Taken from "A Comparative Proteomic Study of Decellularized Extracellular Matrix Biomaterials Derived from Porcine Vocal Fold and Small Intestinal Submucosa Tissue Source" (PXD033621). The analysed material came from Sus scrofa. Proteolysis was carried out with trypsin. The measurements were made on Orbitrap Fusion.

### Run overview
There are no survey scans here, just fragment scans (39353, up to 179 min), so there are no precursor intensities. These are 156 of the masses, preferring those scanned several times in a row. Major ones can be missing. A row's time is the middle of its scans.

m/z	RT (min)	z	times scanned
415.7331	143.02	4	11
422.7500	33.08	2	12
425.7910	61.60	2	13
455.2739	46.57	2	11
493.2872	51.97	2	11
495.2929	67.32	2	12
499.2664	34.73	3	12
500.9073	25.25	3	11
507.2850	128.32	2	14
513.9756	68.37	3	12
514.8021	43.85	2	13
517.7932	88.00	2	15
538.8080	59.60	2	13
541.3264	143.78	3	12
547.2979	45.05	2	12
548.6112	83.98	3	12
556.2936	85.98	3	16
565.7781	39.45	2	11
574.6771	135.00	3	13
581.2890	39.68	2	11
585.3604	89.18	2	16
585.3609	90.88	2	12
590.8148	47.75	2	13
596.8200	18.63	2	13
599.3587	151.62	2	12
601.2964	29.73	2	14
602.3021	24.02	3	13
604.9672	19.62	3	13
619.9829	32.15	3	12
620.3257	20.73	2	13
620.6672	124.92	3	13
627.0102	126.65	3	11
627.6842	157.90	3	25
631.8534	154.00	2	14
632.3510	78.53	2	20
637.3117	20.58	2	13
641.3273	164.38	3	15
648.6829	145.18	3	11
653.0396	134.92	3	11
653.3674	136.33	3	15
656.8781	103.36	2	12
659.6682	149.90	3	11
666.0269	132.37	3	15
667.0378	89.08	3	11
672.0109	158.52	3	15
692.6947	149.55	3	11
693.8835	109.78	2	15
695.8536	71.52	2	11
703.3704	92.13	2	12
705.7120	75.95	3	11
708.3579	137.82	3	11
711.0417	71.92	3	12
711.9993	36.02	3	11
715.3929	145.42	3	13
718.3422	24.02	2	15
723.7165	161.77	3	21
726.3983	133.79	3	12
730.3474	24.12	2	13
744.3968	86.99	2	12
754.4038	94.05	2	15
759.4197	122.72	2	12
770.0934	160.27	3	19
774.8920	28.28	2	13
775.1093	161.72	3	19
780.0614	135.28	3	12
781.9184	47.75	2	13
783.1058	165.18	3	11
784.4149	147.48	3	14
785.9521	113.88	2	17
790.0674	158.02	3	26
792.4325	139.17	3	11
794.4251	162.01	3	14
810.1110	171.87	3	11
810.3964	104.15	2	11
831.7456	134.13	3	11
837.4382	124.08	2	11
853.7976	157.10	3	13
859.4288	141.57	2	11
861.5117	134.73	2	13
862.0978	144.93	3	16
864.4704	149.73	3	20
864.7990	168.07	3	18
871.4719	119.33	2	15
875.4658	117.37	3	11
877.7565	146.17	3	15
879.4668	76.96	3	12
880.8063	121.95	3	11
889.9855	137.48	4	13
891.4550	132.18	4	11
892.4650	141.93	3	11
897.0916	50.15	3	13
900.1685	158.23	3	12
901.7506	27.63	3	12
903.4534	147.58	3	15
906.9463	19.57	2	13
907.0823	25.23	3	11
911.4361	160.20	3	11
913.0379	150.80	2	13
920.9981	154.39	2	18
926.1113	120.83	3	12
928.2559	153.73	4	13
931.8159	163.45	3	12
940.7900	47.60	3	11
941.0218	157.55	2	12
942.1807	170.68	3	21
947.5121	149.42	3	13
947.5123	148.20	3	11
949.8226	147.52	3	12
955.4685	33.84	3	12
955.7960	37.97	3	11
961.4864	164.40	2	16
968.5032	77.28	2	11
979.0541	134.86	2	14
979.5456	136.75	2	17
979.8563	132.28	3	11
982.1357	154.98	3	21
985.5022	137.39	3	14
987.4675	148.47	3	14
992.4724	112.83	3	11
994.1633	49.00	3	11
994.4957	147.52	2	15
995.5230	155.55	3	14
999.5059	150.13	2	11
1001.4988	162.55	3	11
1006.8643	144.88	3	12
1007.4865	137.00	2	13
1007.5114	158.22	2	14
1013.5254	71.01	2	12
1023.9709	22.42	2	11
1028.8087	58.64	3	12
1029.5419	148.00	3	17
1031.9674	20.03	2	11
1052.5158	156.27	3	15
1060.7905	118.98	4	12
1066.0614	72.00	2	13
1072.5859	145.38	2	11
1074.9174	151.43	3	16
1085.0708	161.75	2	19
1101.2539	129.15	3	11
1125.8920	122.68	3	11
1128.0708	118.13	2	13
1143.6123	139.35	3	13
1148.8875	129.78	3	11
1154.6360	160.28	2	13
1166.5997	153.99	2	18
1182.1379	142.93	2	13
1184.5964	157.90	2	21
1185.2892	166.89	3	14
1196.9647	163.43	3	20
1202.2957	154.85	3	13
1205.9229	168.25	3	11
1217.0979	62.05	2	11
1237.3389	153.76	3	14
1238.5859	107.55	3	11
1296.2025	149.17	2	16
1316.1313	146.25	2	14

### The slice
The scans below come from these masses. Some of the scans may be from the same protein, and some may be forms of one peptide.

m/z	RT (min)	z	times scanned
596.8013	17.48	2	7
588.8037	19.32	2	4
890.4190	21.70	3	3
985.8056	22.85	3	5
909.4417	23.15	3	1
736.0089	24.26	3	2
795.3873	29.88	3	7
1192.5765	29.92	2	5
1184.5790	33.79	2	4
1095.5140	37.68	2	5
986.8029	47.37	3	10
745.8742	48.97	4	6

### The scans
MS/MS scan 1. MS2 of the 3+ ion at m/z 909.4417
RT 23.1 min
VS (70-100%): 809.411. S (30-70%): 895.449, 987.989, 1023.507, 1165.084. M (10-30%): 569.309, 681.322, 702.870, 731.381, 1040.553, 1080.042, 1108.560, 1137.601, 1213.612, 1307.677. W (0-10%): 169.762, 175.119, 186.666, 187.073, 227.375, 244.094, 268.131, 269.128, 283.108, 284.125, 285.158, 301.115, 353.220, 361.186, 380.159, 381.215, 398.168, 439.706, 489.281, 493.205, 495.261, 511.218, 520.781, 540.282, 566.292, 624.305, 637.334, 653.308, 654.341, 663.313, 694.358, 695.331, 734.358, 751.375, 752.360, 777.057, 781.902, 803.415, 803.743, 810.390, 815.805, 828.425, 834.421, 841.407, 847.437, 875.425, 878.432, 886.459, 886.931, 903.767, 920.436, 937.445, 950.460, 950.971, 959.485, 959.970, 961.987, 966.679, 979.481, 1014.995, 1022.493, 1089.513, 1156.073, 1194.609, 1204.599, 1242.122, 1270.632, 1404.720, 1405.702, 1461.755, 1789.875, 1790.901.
Candidate: GEGGPP[Oxidation]GIAGQP[Oxidation]GGTGPP[Oxidation]GPP[Oxidation]GPQGVKGER, leaning
From: Collagen type III alpha 1 chain (COL3A1, A0A8D2BLC3), if the peptide is right
Peak labels:
175.119 y1
361.186 y3
489.281 y4
1040.553 y10
520.781 y10^2
1137.601 y11
569.309 y11^2
1307.677 y13
654.341 y13^2
1404.720 y14
702.870 y14^2
1461.755 y15
731.381 y15^2
781.902 y16^2
1789.875 y19
895.449 y19^2
959.485 y20^2
987.989 y21^2
1023.507 y22^2
1080.042 y23^2
1108.560 y24^2
1165.084 y25^2
1213.612 y26^2
1242.122 y27^2
1270.632 y28^2
187.073 b2
244.094 b3
301.115 b4
398.168 b5
511.218 b6
681.322 b8
752.360 b9
937.445 b11
694.358 y14-NH3^2
886.931 y19-NH3^2
950.971 y20-NH3^2
979.481 y21-NH3^2
1014.995 y22-NH3^2
1156.073 y25-H2O^2
1204.599 y26-H2O^2
283.108 b4-H2O
380.159 b5-H2O
493.205 b6-H2O
663.313 b8-H2O
903.767 p-NH3^3
268.131 internal GPP[Oxidation]
285.158 internal QGV
381.215 internal PP[Oxidation]GI
540.282 internal P[Oxidation]GIAGQ

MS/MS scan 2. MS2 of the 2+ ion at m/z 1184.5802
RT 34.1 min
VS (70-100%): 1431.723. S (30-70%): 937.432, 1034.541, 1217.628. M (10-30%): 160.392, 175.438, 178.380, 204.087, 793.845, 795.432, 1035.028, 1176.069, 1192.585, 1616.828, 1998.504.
Candidate: GEGGPP[Oxidation]GIAGQPGGTGPP[Oxidation]GPP[Oxidation]GPQGVK, doubtful; alternatively GEGGPP[Oxidation]GIAGQP[Oxidation]GGTGPPGPP[Oxidation]GPQGVK, doubtful
The fragments leave the site open.
From: Collagen type III alpha 1 chain (COL3A1, A0A8D2BLC3), if the peptide is right
Peak labels for the first candidate:
795.432 y8
1431.723 y16
1616.828 y18
1034.541 y23^2
937.432 b11
1176.069 p-NH3^2

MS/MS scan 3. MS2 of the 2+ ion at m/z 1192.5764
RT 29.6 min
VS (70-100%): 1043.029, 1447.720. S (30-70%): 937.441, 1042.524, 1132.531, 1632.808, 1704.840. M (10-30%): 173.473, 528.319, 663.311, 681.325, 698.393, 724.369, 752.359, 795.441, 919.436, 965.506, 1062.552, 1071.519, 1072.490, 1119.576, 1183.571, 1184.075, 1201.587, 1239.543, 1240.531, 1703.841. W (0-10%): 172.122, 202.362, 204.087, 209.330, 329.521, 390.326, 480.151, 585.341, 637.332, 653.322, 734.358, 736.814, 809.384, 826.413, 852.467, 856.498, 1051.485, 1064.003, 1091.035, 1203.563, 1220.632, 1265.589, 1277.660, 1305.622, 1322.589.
Candidate: GEGGPP[Oxidation]GIAGQP[Oxidation]GGTGPP[Oxidation]GPP[Oxidation]GPQGVK, leaning
From: Collagen type III alpha 1 chain (COL3A1, A0A8D2BLC3), if the peptide is right
Peak labels:
528.319 y5
585.341 y6
698.393 y7
795.441 y8
852.467 y9
965.506 y10
1062.552 y11
1119.576 y12
1220.632 y13
1277.660 y14
1447.720 y16
724.369 y16^2
1632.808 y18
1703.841 y19
1042.524 y23^2
681.325 b8
752.359 b9
809.384 b10
937.441 b11
1265.589 b15
1322.589 b16
1091.035 y25-NH3^2
663.311 b8-H2O
734.358 b9-H2O
919.436 b11-H2O
1183.571 p-H2O^2
1184.075 p-NH3^2
1043.029 y23^2 isotope
1704.840 y19 isotope

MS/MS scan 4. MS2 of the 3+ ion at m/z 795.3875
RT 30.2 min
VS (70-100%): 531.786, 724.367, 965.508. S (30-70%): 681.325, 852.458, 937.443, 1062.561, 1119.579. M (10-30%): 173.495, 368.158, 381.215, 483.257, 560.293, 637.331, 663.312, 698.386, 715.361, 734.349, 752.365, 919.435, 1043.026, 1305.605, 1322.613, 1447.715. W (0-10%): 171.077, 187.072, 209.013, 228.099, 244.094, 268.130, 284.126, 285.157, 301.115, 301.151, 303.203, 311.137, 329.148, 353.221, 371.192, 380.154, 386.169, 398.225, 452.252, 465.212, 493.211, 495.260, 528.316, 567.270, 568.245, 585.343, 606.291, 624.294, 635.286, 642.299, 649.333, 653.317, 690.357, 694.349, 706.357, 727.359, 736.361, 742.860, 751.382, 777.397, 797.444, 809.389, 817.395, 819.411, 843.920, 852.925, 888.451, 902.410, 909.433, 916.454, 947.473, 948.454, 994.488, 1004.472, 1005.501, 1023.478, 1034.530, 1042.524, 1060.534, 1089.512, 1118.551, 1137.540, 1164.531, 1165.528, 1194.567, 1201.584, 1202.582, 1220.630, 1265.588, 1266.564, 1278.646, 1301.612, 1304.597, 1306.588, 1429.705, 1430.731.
Candidate: GEGGPP[Oxidation]GIAGQP[Oxidation]GGTGPP[Oxidation]GPP[Oxidation]GPQGVK, leaning
From: Collagen type III alpha 1 chain (COL3A1, A0A8D2BLC3), if the peptide is right
Peak labels:
303.203 y3
528.316 y5
585.343 y6
698.386 y7
398.225 y8^2
852.458 y9
965.508 y10
483.257 y10^2
1062.561 y11
531.786 y11^2
1119.579 y12
560.293 y12^2
1220.630 y13
1447.715 y16
724.367 y16^2
1042.524 y23^2
187.072 b2
244.094 b3
301.115 b4
568.245 b7
681.325 b8
752.365 b9
809.389 b10
937.443 b11
1164.531 b14
1265.588 b15
1322.613 b16
1429.705 y16-H2O
715.361 y16-H2O^2
843.920 y19-NH3^2
380.154 b5-H2O
493.211 b6-H2O
663.312 b8-H2O
734.349 b9-H2O
919.435 b11-H2O
1089.512 b13-H2O
1304.597 b16-H2O
171.077 internal P[Oxidation]G
228.099 internal P[Oxidation]GG
268.130 internal GPP[Oxidation]
285.157 internal QGV
329.148 internal P[Oxidation]GGT
381.215 internal PP[Oxidation]GI
386.169 internal P[Oxidation]GGTG
452.252 internal PP[Oxidation]GIA
1043.026 y23^2 isotope
1165.528 b14 isotope

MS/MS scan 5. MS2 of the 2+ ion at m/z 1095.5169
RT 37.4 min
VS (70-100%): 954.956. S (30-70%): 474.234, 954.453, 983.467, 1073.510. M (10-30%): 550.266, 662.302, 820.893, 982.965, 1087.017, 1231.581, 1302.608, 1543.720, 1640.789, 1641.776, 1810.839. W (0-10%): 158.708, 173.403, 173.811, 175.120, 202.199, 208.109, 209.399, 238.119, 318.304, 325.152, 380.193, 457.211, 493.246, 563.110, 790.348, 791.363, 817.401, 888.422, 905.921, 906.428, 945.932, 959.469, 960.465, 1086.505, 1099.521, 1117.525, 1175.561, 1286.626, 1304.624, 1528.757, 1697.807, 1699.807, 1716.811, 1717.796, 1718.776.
Candidate: GPAGPP[Oxidation]GPP[Oxidation]GAAGTP[Oxidation]GLQGMP[Oxidation]GER, leaning
From: Collagen type III alpha 1 chain (COL3A1, A0A8D2BLC3), if the peptide is right
Peak labels:
175.120 y1
474.234 y4
662.302 y6
790.348 y7
960.465 y9
1073.510 y10
1231.581 y12
1302.608 y13
1543.720 y16
1640.789 y17
820.893 y17^2
1697.807 y18
1810.839 y19
905.921 y19^2
954.453 y20^2
982.965 y21^2
380.193 b5
493.246 b6
550.266 b7
817.401 b10
888.422 b11
959.469 b12
1117.525 b14
1528.757 b18
1716.811 b20
457.211 y4-NH3
945.932 y20-NH3^2
208.109 b3-H2O
1099.521 b14-H2O
1699.807 b20-NH3
1086.505 p-H2O^2
1087.017 p-NH3^2
325.152 internal GPP[Oxidation]G
906.428 y19^2 isotope
954.956 y20^2 isotope
983.467 y21^2 isotope

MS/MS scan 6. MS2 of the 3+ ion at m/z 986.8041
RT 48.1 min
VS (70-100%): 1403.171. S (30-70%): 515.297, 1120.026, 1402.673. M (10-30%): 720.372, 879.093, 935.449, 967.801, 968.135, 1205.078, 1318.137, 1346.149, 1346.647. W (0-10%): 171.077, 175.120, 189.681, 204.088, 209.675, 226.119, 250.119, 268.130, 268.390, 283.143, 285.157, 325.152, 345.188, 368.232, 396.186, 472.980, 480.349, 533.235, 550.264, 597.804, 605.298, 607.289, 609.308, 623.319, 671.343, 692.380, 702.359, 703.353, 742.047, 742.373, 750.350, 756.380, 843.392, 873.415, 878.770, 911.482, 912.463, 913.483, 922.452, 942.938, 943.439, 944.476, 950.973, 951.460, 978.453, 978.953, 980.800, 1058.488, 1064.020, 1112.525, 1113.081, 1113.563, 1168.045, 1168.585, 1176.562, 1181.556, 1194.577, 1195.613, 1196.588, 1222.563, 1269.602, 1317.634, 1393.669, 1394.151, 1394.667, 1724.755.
Candidate: GPP[Oxidation]GPQGLP[Oxidation]GLAGAAGEP[Oxidation]GRDGNP[Oxidation]GSDGLP[Oxidation]GR, doubtful
From: Collagen type III alpha 1 chain (COL3A1, A0A8D2BLC3), if the peptide is right
Peak labels:
175.120 y1
345.188 y3
515.297 y5
1058.488 y11
750.350 y15^2
843.392 y17^2
942.938 y20^2
978.453 y21^2
1120.026 y24^2
1176.562 y25^2
1205.078 y26^2
1317.634 y28^2
1346.149 y29^2
1402.673 y30^2
935.449 y30^3
967.801 y31^3
268.130 b3
325.152 b4
550.264 b6
607.289 b7
720.372 b8
950.973 b21^2
1222.563 b27^2
1168.045 y25-NH3^2
1393.669 y30-H2O^2
1394.151 y30-NH3^2
250.119 b3-H2O
533.235 b6-NH3
702.359 b8-H2O
703.353 b8-NH3
873.415 b10-NH3
1113.563 b13-H2O
1112.525 b25-H2O^2
692.380 a8
980.800 p-H2O^3
171.077 internal P[Oxidation]G
226.119 internal PQ
283.143 internal GPQ
943.439 y20^2 isotope
968.135 y31^3 isotope
978.953 y21^2 isotope
1318.137 y28^2 isotope
1346.647 y29^2 isotope
1403.171 y30^2 isotope

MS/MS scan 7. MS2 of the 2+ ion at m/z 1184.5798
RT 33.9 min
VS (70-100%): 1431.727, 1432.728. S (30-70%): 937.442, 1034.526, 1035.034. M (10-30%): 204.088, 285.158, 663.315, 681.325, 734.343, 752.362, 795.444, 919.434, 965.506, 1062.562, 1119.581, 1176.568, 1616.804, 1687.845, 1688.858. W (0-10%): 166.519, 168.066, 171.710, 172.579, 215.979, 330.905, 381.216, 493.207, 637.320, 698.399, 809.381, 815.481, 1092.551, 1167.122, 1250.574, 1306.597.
Candidate: GEGGPP[Oxidation]GIAGQPGGTGPP[Oxidation]GPP[Oxidation]GPQGVK, doubtful
From: Collagen type III alpha 1 chain (COL3A1, A0A8D2BLC3), if the peptide is right
Peak labels:
795.444 y8
965.506 y10
1062.562 y11
1119.581 y12
1431.727 y16
1616.804 y18
1687.845 y19
1034.526 y23^2
681.325 b8
752.362 b9
809.381 b10
937.442 b11
1306.597 b16
493.207 b6-H2O
663.315 b8-H2O
734.343 b9-H2O
919.434 b11-H2O
285.158 internal QGV
381.216 internal PP[Oxidation]GI
1035.034 y23^2 isotope
1432.728 y16 isotope

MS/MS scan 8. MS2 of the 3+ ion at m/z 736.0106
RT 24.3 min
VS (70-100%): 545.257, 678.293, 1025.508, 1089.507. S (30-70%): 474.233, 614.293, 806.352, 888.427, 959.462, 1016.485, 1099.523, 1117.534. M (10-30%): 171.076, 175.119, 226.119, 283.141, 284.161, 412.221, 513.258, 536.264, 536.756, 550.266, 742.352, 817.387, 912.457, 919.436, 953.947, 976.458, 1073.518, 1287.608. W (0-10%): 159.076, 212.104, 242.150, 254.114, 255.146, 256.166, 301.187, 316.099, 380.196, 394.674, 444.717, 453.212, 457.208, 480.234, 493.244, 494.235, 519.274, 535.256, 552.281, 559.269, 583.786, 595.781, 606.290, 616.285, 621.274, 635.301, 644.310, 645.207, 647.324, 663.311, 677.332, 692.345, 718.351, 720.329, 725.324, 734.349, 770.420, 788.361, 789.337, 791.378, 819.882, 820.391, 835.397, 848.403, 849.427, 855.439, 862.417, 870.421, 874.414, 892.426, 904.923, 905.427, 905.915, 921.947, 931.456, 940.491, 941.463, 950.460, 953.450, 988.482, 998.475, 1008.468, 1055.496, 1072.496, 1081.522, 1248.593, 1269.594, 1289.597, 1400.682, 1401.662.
Candidate: GPAGPP[Oxidation]GPP[Oxidation]GAAGTP[Oxidation]GLQGM[Oxidation]P[Oxidation]GER, leaning; alternatively GPAGPP[Oxidation]GP[Oxidation]PGAAGTP[Oxidation]GLQGM[Oxidation]P[Oxidation]GER, doubtful
The fragments leave the site open.
From: Collagen type III alpha 1 chain (COL3A1, A0A8D2BLC3), if the peptide is right
Peak labels for the first candidate:
175.119 y1
474.233 y4
621.274 y5
678.293 y6
806.352 y7
919.436 y8
976.458 y9
1089.507 y10
545.257 y10^2
595.781 y11^2
226.119 b3
283.141 b4
380.196 b5
493.244 b6
550.266 b7
647.324 b8
817.387 b10
888.427 b11
959.462 b12
1016.485 b13
1117.534 b14
1287.608 b16
1400.682 b17
457.208 y4-NH3
614.293 y6-CH4SO
394.674 y7-H2O^2
855.439 y8-CH4SO
912.457 y9-CH4SO
1025.508 y10-CH4SO
513.258 y10-CH4SO^2
819.882 y17-H2O^2
848.403 y18-H2O^2
904.923 y19-H2O^2
953.450 y20-H2O^2
953.947 y20-NH3^2
742.352 b9-H2O
870.421 b11-H2O
941.463 b12-H2O
998.475 b13-H2O
1099.523 b14-H2O
1269.594 b16-H2O
255.146 a4
159.076 internal GT
171.076 internal P[Oxidation]G
242.150 internal LQ
284.161 internal P[Oxidation]GL
412.221 internal P[Oxidation]GLQ
535.256 internal PP[Oxidation]GPP[Oxidation]G
905.427 y19-H2O^2 isotope

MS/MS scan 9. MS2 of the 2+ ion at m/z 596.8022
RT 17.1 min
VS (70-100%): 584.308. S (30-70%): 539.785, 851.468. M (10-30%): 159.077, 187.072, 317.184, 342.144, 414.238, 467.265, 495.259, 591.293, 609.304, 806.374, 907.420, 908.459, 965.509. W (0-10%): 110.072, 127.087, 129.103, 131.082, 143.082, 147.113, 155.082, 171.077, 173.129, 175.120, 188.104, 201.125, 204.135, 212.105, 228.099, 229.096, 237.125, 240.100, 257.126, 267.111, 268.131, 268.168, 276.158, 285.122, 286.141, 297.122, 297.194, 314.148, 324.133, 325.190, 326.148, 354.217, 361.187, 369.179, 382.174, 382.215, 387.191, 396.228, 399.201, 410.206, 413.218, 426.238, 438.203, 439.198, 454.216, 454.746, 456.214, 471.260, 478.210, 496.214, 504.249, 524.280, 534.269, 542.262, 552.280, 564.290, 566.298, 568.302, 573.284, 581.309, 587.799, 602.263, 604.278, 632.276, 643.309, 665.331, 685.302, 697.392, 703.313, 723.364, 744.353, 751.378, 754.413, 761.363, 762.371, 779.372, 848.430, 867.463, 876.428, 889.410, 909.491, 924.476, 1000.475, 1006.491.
Candidate: GGP[Oxidation]GGPGLP[Oxidation]GPP[Oxidation]GK, leaning
From: Collagen type III alpha 1 chain (COL3A1, A0A8D2BLC3), if the peptide is right
Peak labels:
147.113 y1
204.135 y2
317.184 y3
414.238 y4
471.260 y5
584.308 y6
697.392 y7
754.413 y8
851.468 y9
426.238 y9^2
454.746 y10^2
965.509 y11
539.785 y12^2
228.099 b3
285.122 b4
342.144 b5
439.198 b6
496.214 b7
609.304 b8
779.372 b10
876.428 b11
129.103 y1-H2O
396.228 y4-H2O
267.111 b4-H2O
324.133 b5-H2O
478.210 b7-H2O
591.293 b8-H2O
761.363 b10-H2O
257.126 a4
314.148 a5
581.309 a8
751.378 a10
848.430 a11
587.799 p-H2O^2
127.087 internal GP-CO
143.082 internal GP[Oxidation]-CO
155.082 internal GP
171.077 internal GP[Oxidation]
212.105 internal GGP
268.131 internal P[Oxidation]GP
268.168 internal PGL
325.190 internal GPGL
382.174 internal P[Oxidation]GGPG
438.203 internal P[Oxidation]GPP[Oxidation]G
495.259 internal P[Oxidation]GGPGL

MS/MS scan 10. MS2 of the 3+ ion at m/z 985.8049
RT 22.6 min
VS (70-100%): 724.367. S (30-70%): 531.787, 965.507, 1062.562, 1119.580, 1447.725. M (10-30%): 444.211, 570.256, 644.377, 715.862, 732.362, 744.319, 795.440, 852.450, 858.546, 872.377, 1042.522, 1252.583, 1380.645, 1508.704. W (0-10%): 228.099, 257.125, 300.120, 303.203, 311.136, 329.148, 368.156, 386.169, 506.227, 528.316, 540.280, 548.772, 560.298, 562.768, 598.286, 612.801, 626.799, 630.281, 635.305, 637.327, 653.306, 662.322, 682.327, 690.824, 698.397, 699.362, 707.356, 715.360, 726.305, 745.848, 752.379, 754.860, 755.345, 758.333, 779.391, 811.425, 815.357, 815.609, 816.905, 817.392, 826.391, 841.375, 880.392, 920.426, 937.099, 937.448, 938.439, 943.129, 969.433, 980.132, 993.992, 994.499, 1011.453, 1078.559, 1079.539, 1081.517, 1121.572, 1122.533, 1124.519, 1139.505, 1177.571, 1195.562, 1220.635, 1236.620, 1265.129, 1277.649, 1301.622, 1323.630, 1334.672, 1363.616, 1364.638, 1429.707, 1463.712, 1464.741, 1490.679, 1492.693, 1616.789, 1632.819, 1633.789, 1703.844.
Candidate: GAP[Oxidation]GEKGEGGP[Oxidation]P[Oxidation]GIAGQP[Oxidation]GGTGPP[Oxidation]GPP[Oxidation]GPQGVK, leaning
From: Collagen type III alpha 1 chain (COL3A1, A0A8D2BLC3), if the peptide is right
Peak labels:
303.203 y3
528.316 y5
698.397 y7
795.440 y8
852.450 y9
965.507 y10
1062.562 y11
531.787 y11^2
1119.580 y12
560.298 y12^2
1220.635 y13
1277.649 y14
1334.672 y15
1447.725 y16
724.367 y16^2
1632.819 y18
816.905 y18^2
1703.844 y19
993.992 y22^2
943.129 y31^3
969.433 b11
1139.505 b13
570.256 b13^2
1252.583 b14
626.799 b14^2
1323.630 b15
662.322 b15^2
1380.645 b16
690.824 b16^2
1508.704 b17
754.860 b17^2
1429.707 y16-H2O
715.360 y16-H2O^2
715.862 y16-NH3^2
779.391 y17-H2O^2
653.306 b15-H2O^2
1363.616 b16-NH3
1490.679 b17-H2O
745.848 b17-H2O^2
938.439 b22-H2O^2
980.132 p-NH3^3
228.099 internal GGP[Oxidation]
257.125 internal AGQ
300.120 internal P[Oxidation]GE
329.148 internal P[Oxidation]GGT
386.169 internal P[Oxidation]GGTG
444.211 internal EKGE
540.280 internal P[Oxidation]GIAGQ
994.499 y22^2 isotope

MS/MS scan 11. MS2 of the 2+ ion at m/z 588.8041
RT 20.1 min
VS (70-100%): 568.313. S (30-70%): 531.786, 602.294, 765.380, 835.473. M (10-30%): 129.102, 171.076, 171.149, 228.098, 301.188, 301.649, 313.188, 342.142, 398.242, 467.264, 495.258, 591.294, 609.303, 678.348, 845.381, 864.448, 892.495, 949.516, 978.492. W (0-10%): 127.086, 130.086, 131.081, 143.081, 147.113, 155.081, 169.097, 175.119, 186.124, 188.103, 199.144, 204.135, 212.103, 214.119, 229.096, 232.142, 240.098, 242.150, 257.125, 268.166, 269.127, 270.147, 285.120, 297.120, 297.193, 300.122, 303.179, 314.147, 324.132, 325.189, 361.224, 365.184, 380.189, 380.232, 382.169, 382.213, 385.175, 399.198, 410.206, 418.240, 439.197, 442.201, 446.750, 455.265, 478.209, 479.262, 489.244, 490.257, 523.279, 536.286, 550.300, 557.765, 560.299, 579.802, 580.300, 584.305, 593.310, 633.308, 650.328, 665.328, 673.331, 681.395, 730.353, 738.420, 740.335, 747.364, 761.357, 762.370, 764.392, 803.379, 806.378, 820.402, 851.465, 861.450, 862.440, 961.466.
Candidate: GGP[Oxidation]GGPGLP[Oxidation]GPPGK, fairly confident
From: Collagen type III alpha 1 chain (COL3A1, A0A8D2BLC3)
Peak labels:
147.113 y1
204.135 y2
301.188 y3
398.242 y4
455.265 y5
568.313 y6
681.395 y7
738.420 y8
835.473 y9
418.240 y9^2
892.495 y10
446.750 y10^2
949.516 y11
531.786 y12^2
560.299 y13^2
228.098 b3
285.120 b4
342.142 b5
439.197 b6
609.303 b8
129.102 y1-H2O
130.086 y1-NH3
186.124 y2-H2O
380.232 y4-H2O
324.132 b5-H2O
478.209 b7-H2O
591.294 b8-H2O
761.357 b10-H2O
257.125 a4
314.147 a5
579.802 p-H2O^2
580.300 p-NH3^2
127.086 internal GP-CO
143.081 internal GP[Oxidation]-CO
155.081 internal GP
171.076 internal GP[Oxidation]
212.103 internal GGP
268.166 internal PGL
269.127 internal GGPG
325.189 internal GPGL
365.184 internal P[Oxidation]GPP
495.258 internal P[Oxidation]GGPGL

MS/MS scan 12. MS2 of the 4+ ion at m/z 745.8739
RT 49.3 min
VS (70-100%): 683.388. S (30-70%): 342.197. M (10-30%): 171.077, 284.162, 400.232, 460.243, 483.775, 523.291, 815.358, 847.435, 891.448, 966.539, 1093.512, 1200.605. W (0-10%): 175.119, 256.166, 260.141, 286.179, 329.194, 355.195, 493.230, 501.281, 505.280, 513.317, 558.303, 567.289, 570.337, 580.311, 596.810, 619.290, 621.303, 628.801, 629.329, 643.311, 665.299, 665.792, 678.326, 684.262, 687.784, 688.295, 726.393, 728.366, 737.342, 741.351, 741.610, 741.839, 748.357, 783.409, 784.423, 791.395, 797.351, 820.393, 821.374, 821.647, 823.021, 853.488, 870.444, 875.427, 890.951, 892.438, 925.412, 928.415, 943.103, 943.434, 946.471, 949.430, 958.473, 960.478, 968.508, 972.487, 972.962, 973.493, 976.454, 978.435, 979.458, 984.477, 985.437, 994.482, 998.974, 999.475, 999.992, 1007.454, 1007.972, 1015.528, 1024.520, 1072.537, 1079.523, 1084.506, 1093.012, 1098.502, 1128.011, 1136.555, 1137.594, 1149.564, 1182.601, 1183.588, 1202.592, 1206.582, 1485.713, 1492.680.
Candidate: GPTGPIGPP[Oxidation]GPAGQP[Oxidation]GDKGESGAP[Oxidation]GLP[Oxidation]GIAGPR, leaning
From: Collagen type III alpha 1 chain (COL3A1, A0A8D2BLC3), if the peptide is right
Peak labels:
175.119 y1
329.194 y3
400.232 y4
513.317 y5
570.337 y6
683.388 y7
342.197 y7^2
853.488 y9
966.539 y10
483.775 y10^2
890.951 y19^2
523.291 b6
580.311 b7
847.435 b10
1015.528 b12
1072.537 b13
1200.605 b14
1485.713 b17
1007.972 b23^2
1093.012 b25^2
1149.564 b26^2
946.471 y20-NH3^2
505.280 b6-H2O
1182.601 b14-H2O
1183.588 b14-NH3
998.974 b23-H2O^2
999.475 b23-NH3^2
1084.506 b25-NH3^2
171.077 internal P[Oxidation]G
284.162 internal P[Oxidation]GL
891.448 y19^2 isotope

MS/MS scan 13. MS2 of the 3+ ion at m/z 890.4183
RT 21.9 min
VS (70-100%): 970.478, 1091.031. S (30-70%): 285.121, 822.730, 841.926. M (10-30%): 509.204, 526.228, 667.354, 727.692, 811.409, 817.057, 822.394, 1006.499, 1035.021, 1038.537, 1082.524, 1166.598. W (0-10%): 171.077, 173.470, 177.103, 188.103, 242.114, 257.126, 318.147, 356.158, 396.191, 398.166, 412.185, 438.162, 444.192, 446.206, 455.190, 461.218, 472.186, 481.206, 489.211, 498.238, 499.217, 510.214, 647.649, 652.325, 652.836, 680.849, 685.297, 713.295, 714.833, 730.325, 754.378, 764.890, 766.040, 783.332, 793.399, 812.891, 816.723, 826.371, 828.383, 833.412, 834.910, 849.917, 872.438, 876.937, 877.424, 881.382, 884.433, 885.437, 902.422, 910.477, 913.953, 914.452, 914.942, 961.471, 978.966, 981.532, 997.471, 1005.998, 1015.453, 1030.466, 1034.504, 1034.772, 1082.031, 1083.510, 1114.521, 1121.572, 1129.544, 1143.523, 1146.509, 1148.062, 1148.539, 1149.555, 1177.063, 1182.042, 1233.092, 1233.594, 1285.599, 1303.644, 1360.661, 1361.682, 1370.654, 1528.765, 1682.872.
Candidate: GFP[Oxidation]GNP[Oxidation]GAP[Oxidation]GSPGPAGHQGAVGSP[Oxidation]GPAGPR, leaning
From: Collagen type III alpha 1 chain (COL3A1, A0A8D2BLC3), if the peptide is right
Peak labels:
667.354 y7
754.378 y8
811.409 y9
910.477 y10
1038.537 y12
1166.598 y13
1303.644 y14
652.325 y14^2
1360.661 y15
680.849 y15^2
1528.765 y17
764.890 y17^2
793.399 y18^2
841.926 y19^2
885.437 y20^2
913.953 y21^2
970.478 y22^2
1005.998 y23^2
1034.504 y24^2
1091.031 y25^2
1148.062 y26^2
1233.092 y28^2
822.394 y28^3
318.147 b3
489.211 b5
730.325 b8
1149.555 y13-NH3
833.412 y19-NH3^2
876.937 y20-NH3^2
961.471 y22-H2O^2
997.471 y23-NH3^2
1082.031 y25-H2O^2
1082.524 y25-NH3^2
472.186 b5-NH3
713.295 b8-NH3
177.103 a2
461.218 a5
884.433 p-H2O^3
171.077 internal P[Oxidation]G
242.114 internal P[Oxidation]GA
257.126 internal QGA
285.121 internal P[Oxidation]GN
356.158 internal NP[Oxidation]GA
396.191 internal P[Oxidation]GPAG
398.166 internal P[Oxidation]GNP[Oxidation]
412.185 internal P[Oxidation]GAP[Oxidation]G
455.190 internal P[Oxidation]GNP[Oxidation]G
499.217 internal P[Oxidation]GAP[Oxidation]GS
526.228 internal P[Oxidation]GNP[Oxidation]GA
822.730 y28^3 isotope
914.452 y21^2 isotope
1006.499 y23^2 isotope
1233.594 y28^2 isotope

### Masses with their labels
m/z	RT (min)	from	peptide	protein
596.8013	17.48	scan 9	GGP[Oxidation]GGPGLP[Oxidation]GPP[Oxidation]GK (uncertain)	COL3A1, if the peptide is right
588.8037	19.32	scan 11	GGP[Oxidation]GGPGLP[Oxidation]GPPGK	COL3A1
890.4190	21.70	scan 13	GFP[Oxidation]GNP[Oxidation]GAP[Oxidation]GSPGPAGHQGAVGSP[Oxidation]GPAGPR (uncertain)	COL3A1, if the peptide is right
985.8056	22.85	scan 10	GAP[Oxidation]GEKGEGGP[Oxidation]P[Oxidation]GIAGQP[Oxidation]GGTGPP[Oxidation]GPP[Oxidation]GPQGVK (uncertain)	COL3A1, if the peptide is right
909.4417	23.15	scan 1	GEGGPP[Oxidation]GIAGQP[Oxidation]GGTGPP[Oxidation]GPP[Oxidation]GPQGVKGER (uncertain)	COL3A1, if the peptide is right
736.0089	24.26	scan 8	GPAGPP[Oxidation]GPP[Oxidation]GAAGTP[Oxidation]GLQGM[Oxidation]P[Oxidation]GER (uncertain)	COL3A1, if the peptide is right
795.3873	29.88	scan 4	GEGGPP[Oxidation]GIAGQP[Oxidation]GGTGPP[Oxidation]GPP[Oxidation]GPQGVK (uncertain)	COL3A1, if the peptide is right
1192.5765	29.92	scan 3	GEGGPP[Oxidation]GIAGQP[Oxidation]GGTGPP[Oxidation]GPP[Oxidation]GPQGVK (uncertain)	COL3A1, if the peptide is right
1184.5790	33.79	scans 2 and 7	GEGGPP[Oxidation]GIAGQPGGTGPP[Oxidation]GPP[Oxidation]GPQGVK (only a guess)	COL3A1, if the peptide is right
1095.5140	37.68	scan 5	GPAGPP[Oxidation]GPP[Oxidation]GAAGTP[Oxidation]GLQGMP[Oxidation]GER (uncertain)	COL3A1, if the peptide is right
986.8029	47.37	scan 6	GPP[Oxidation]GPQGLP[Oxidation]GLAGAAGEP[Oxidation]GRDGNP[Oxidation]GSDGLP[Oxidation]GR (only a guess)	COL3A1, if the peptide is right
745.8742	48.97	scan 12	GPTGPIGPP[Oxidation]GPAGQP[Oxidation]GDKGESGAP[Oxidation]GLP[Oxidation]GIAGPR (uncertain)	COL3A1, if the peptide is right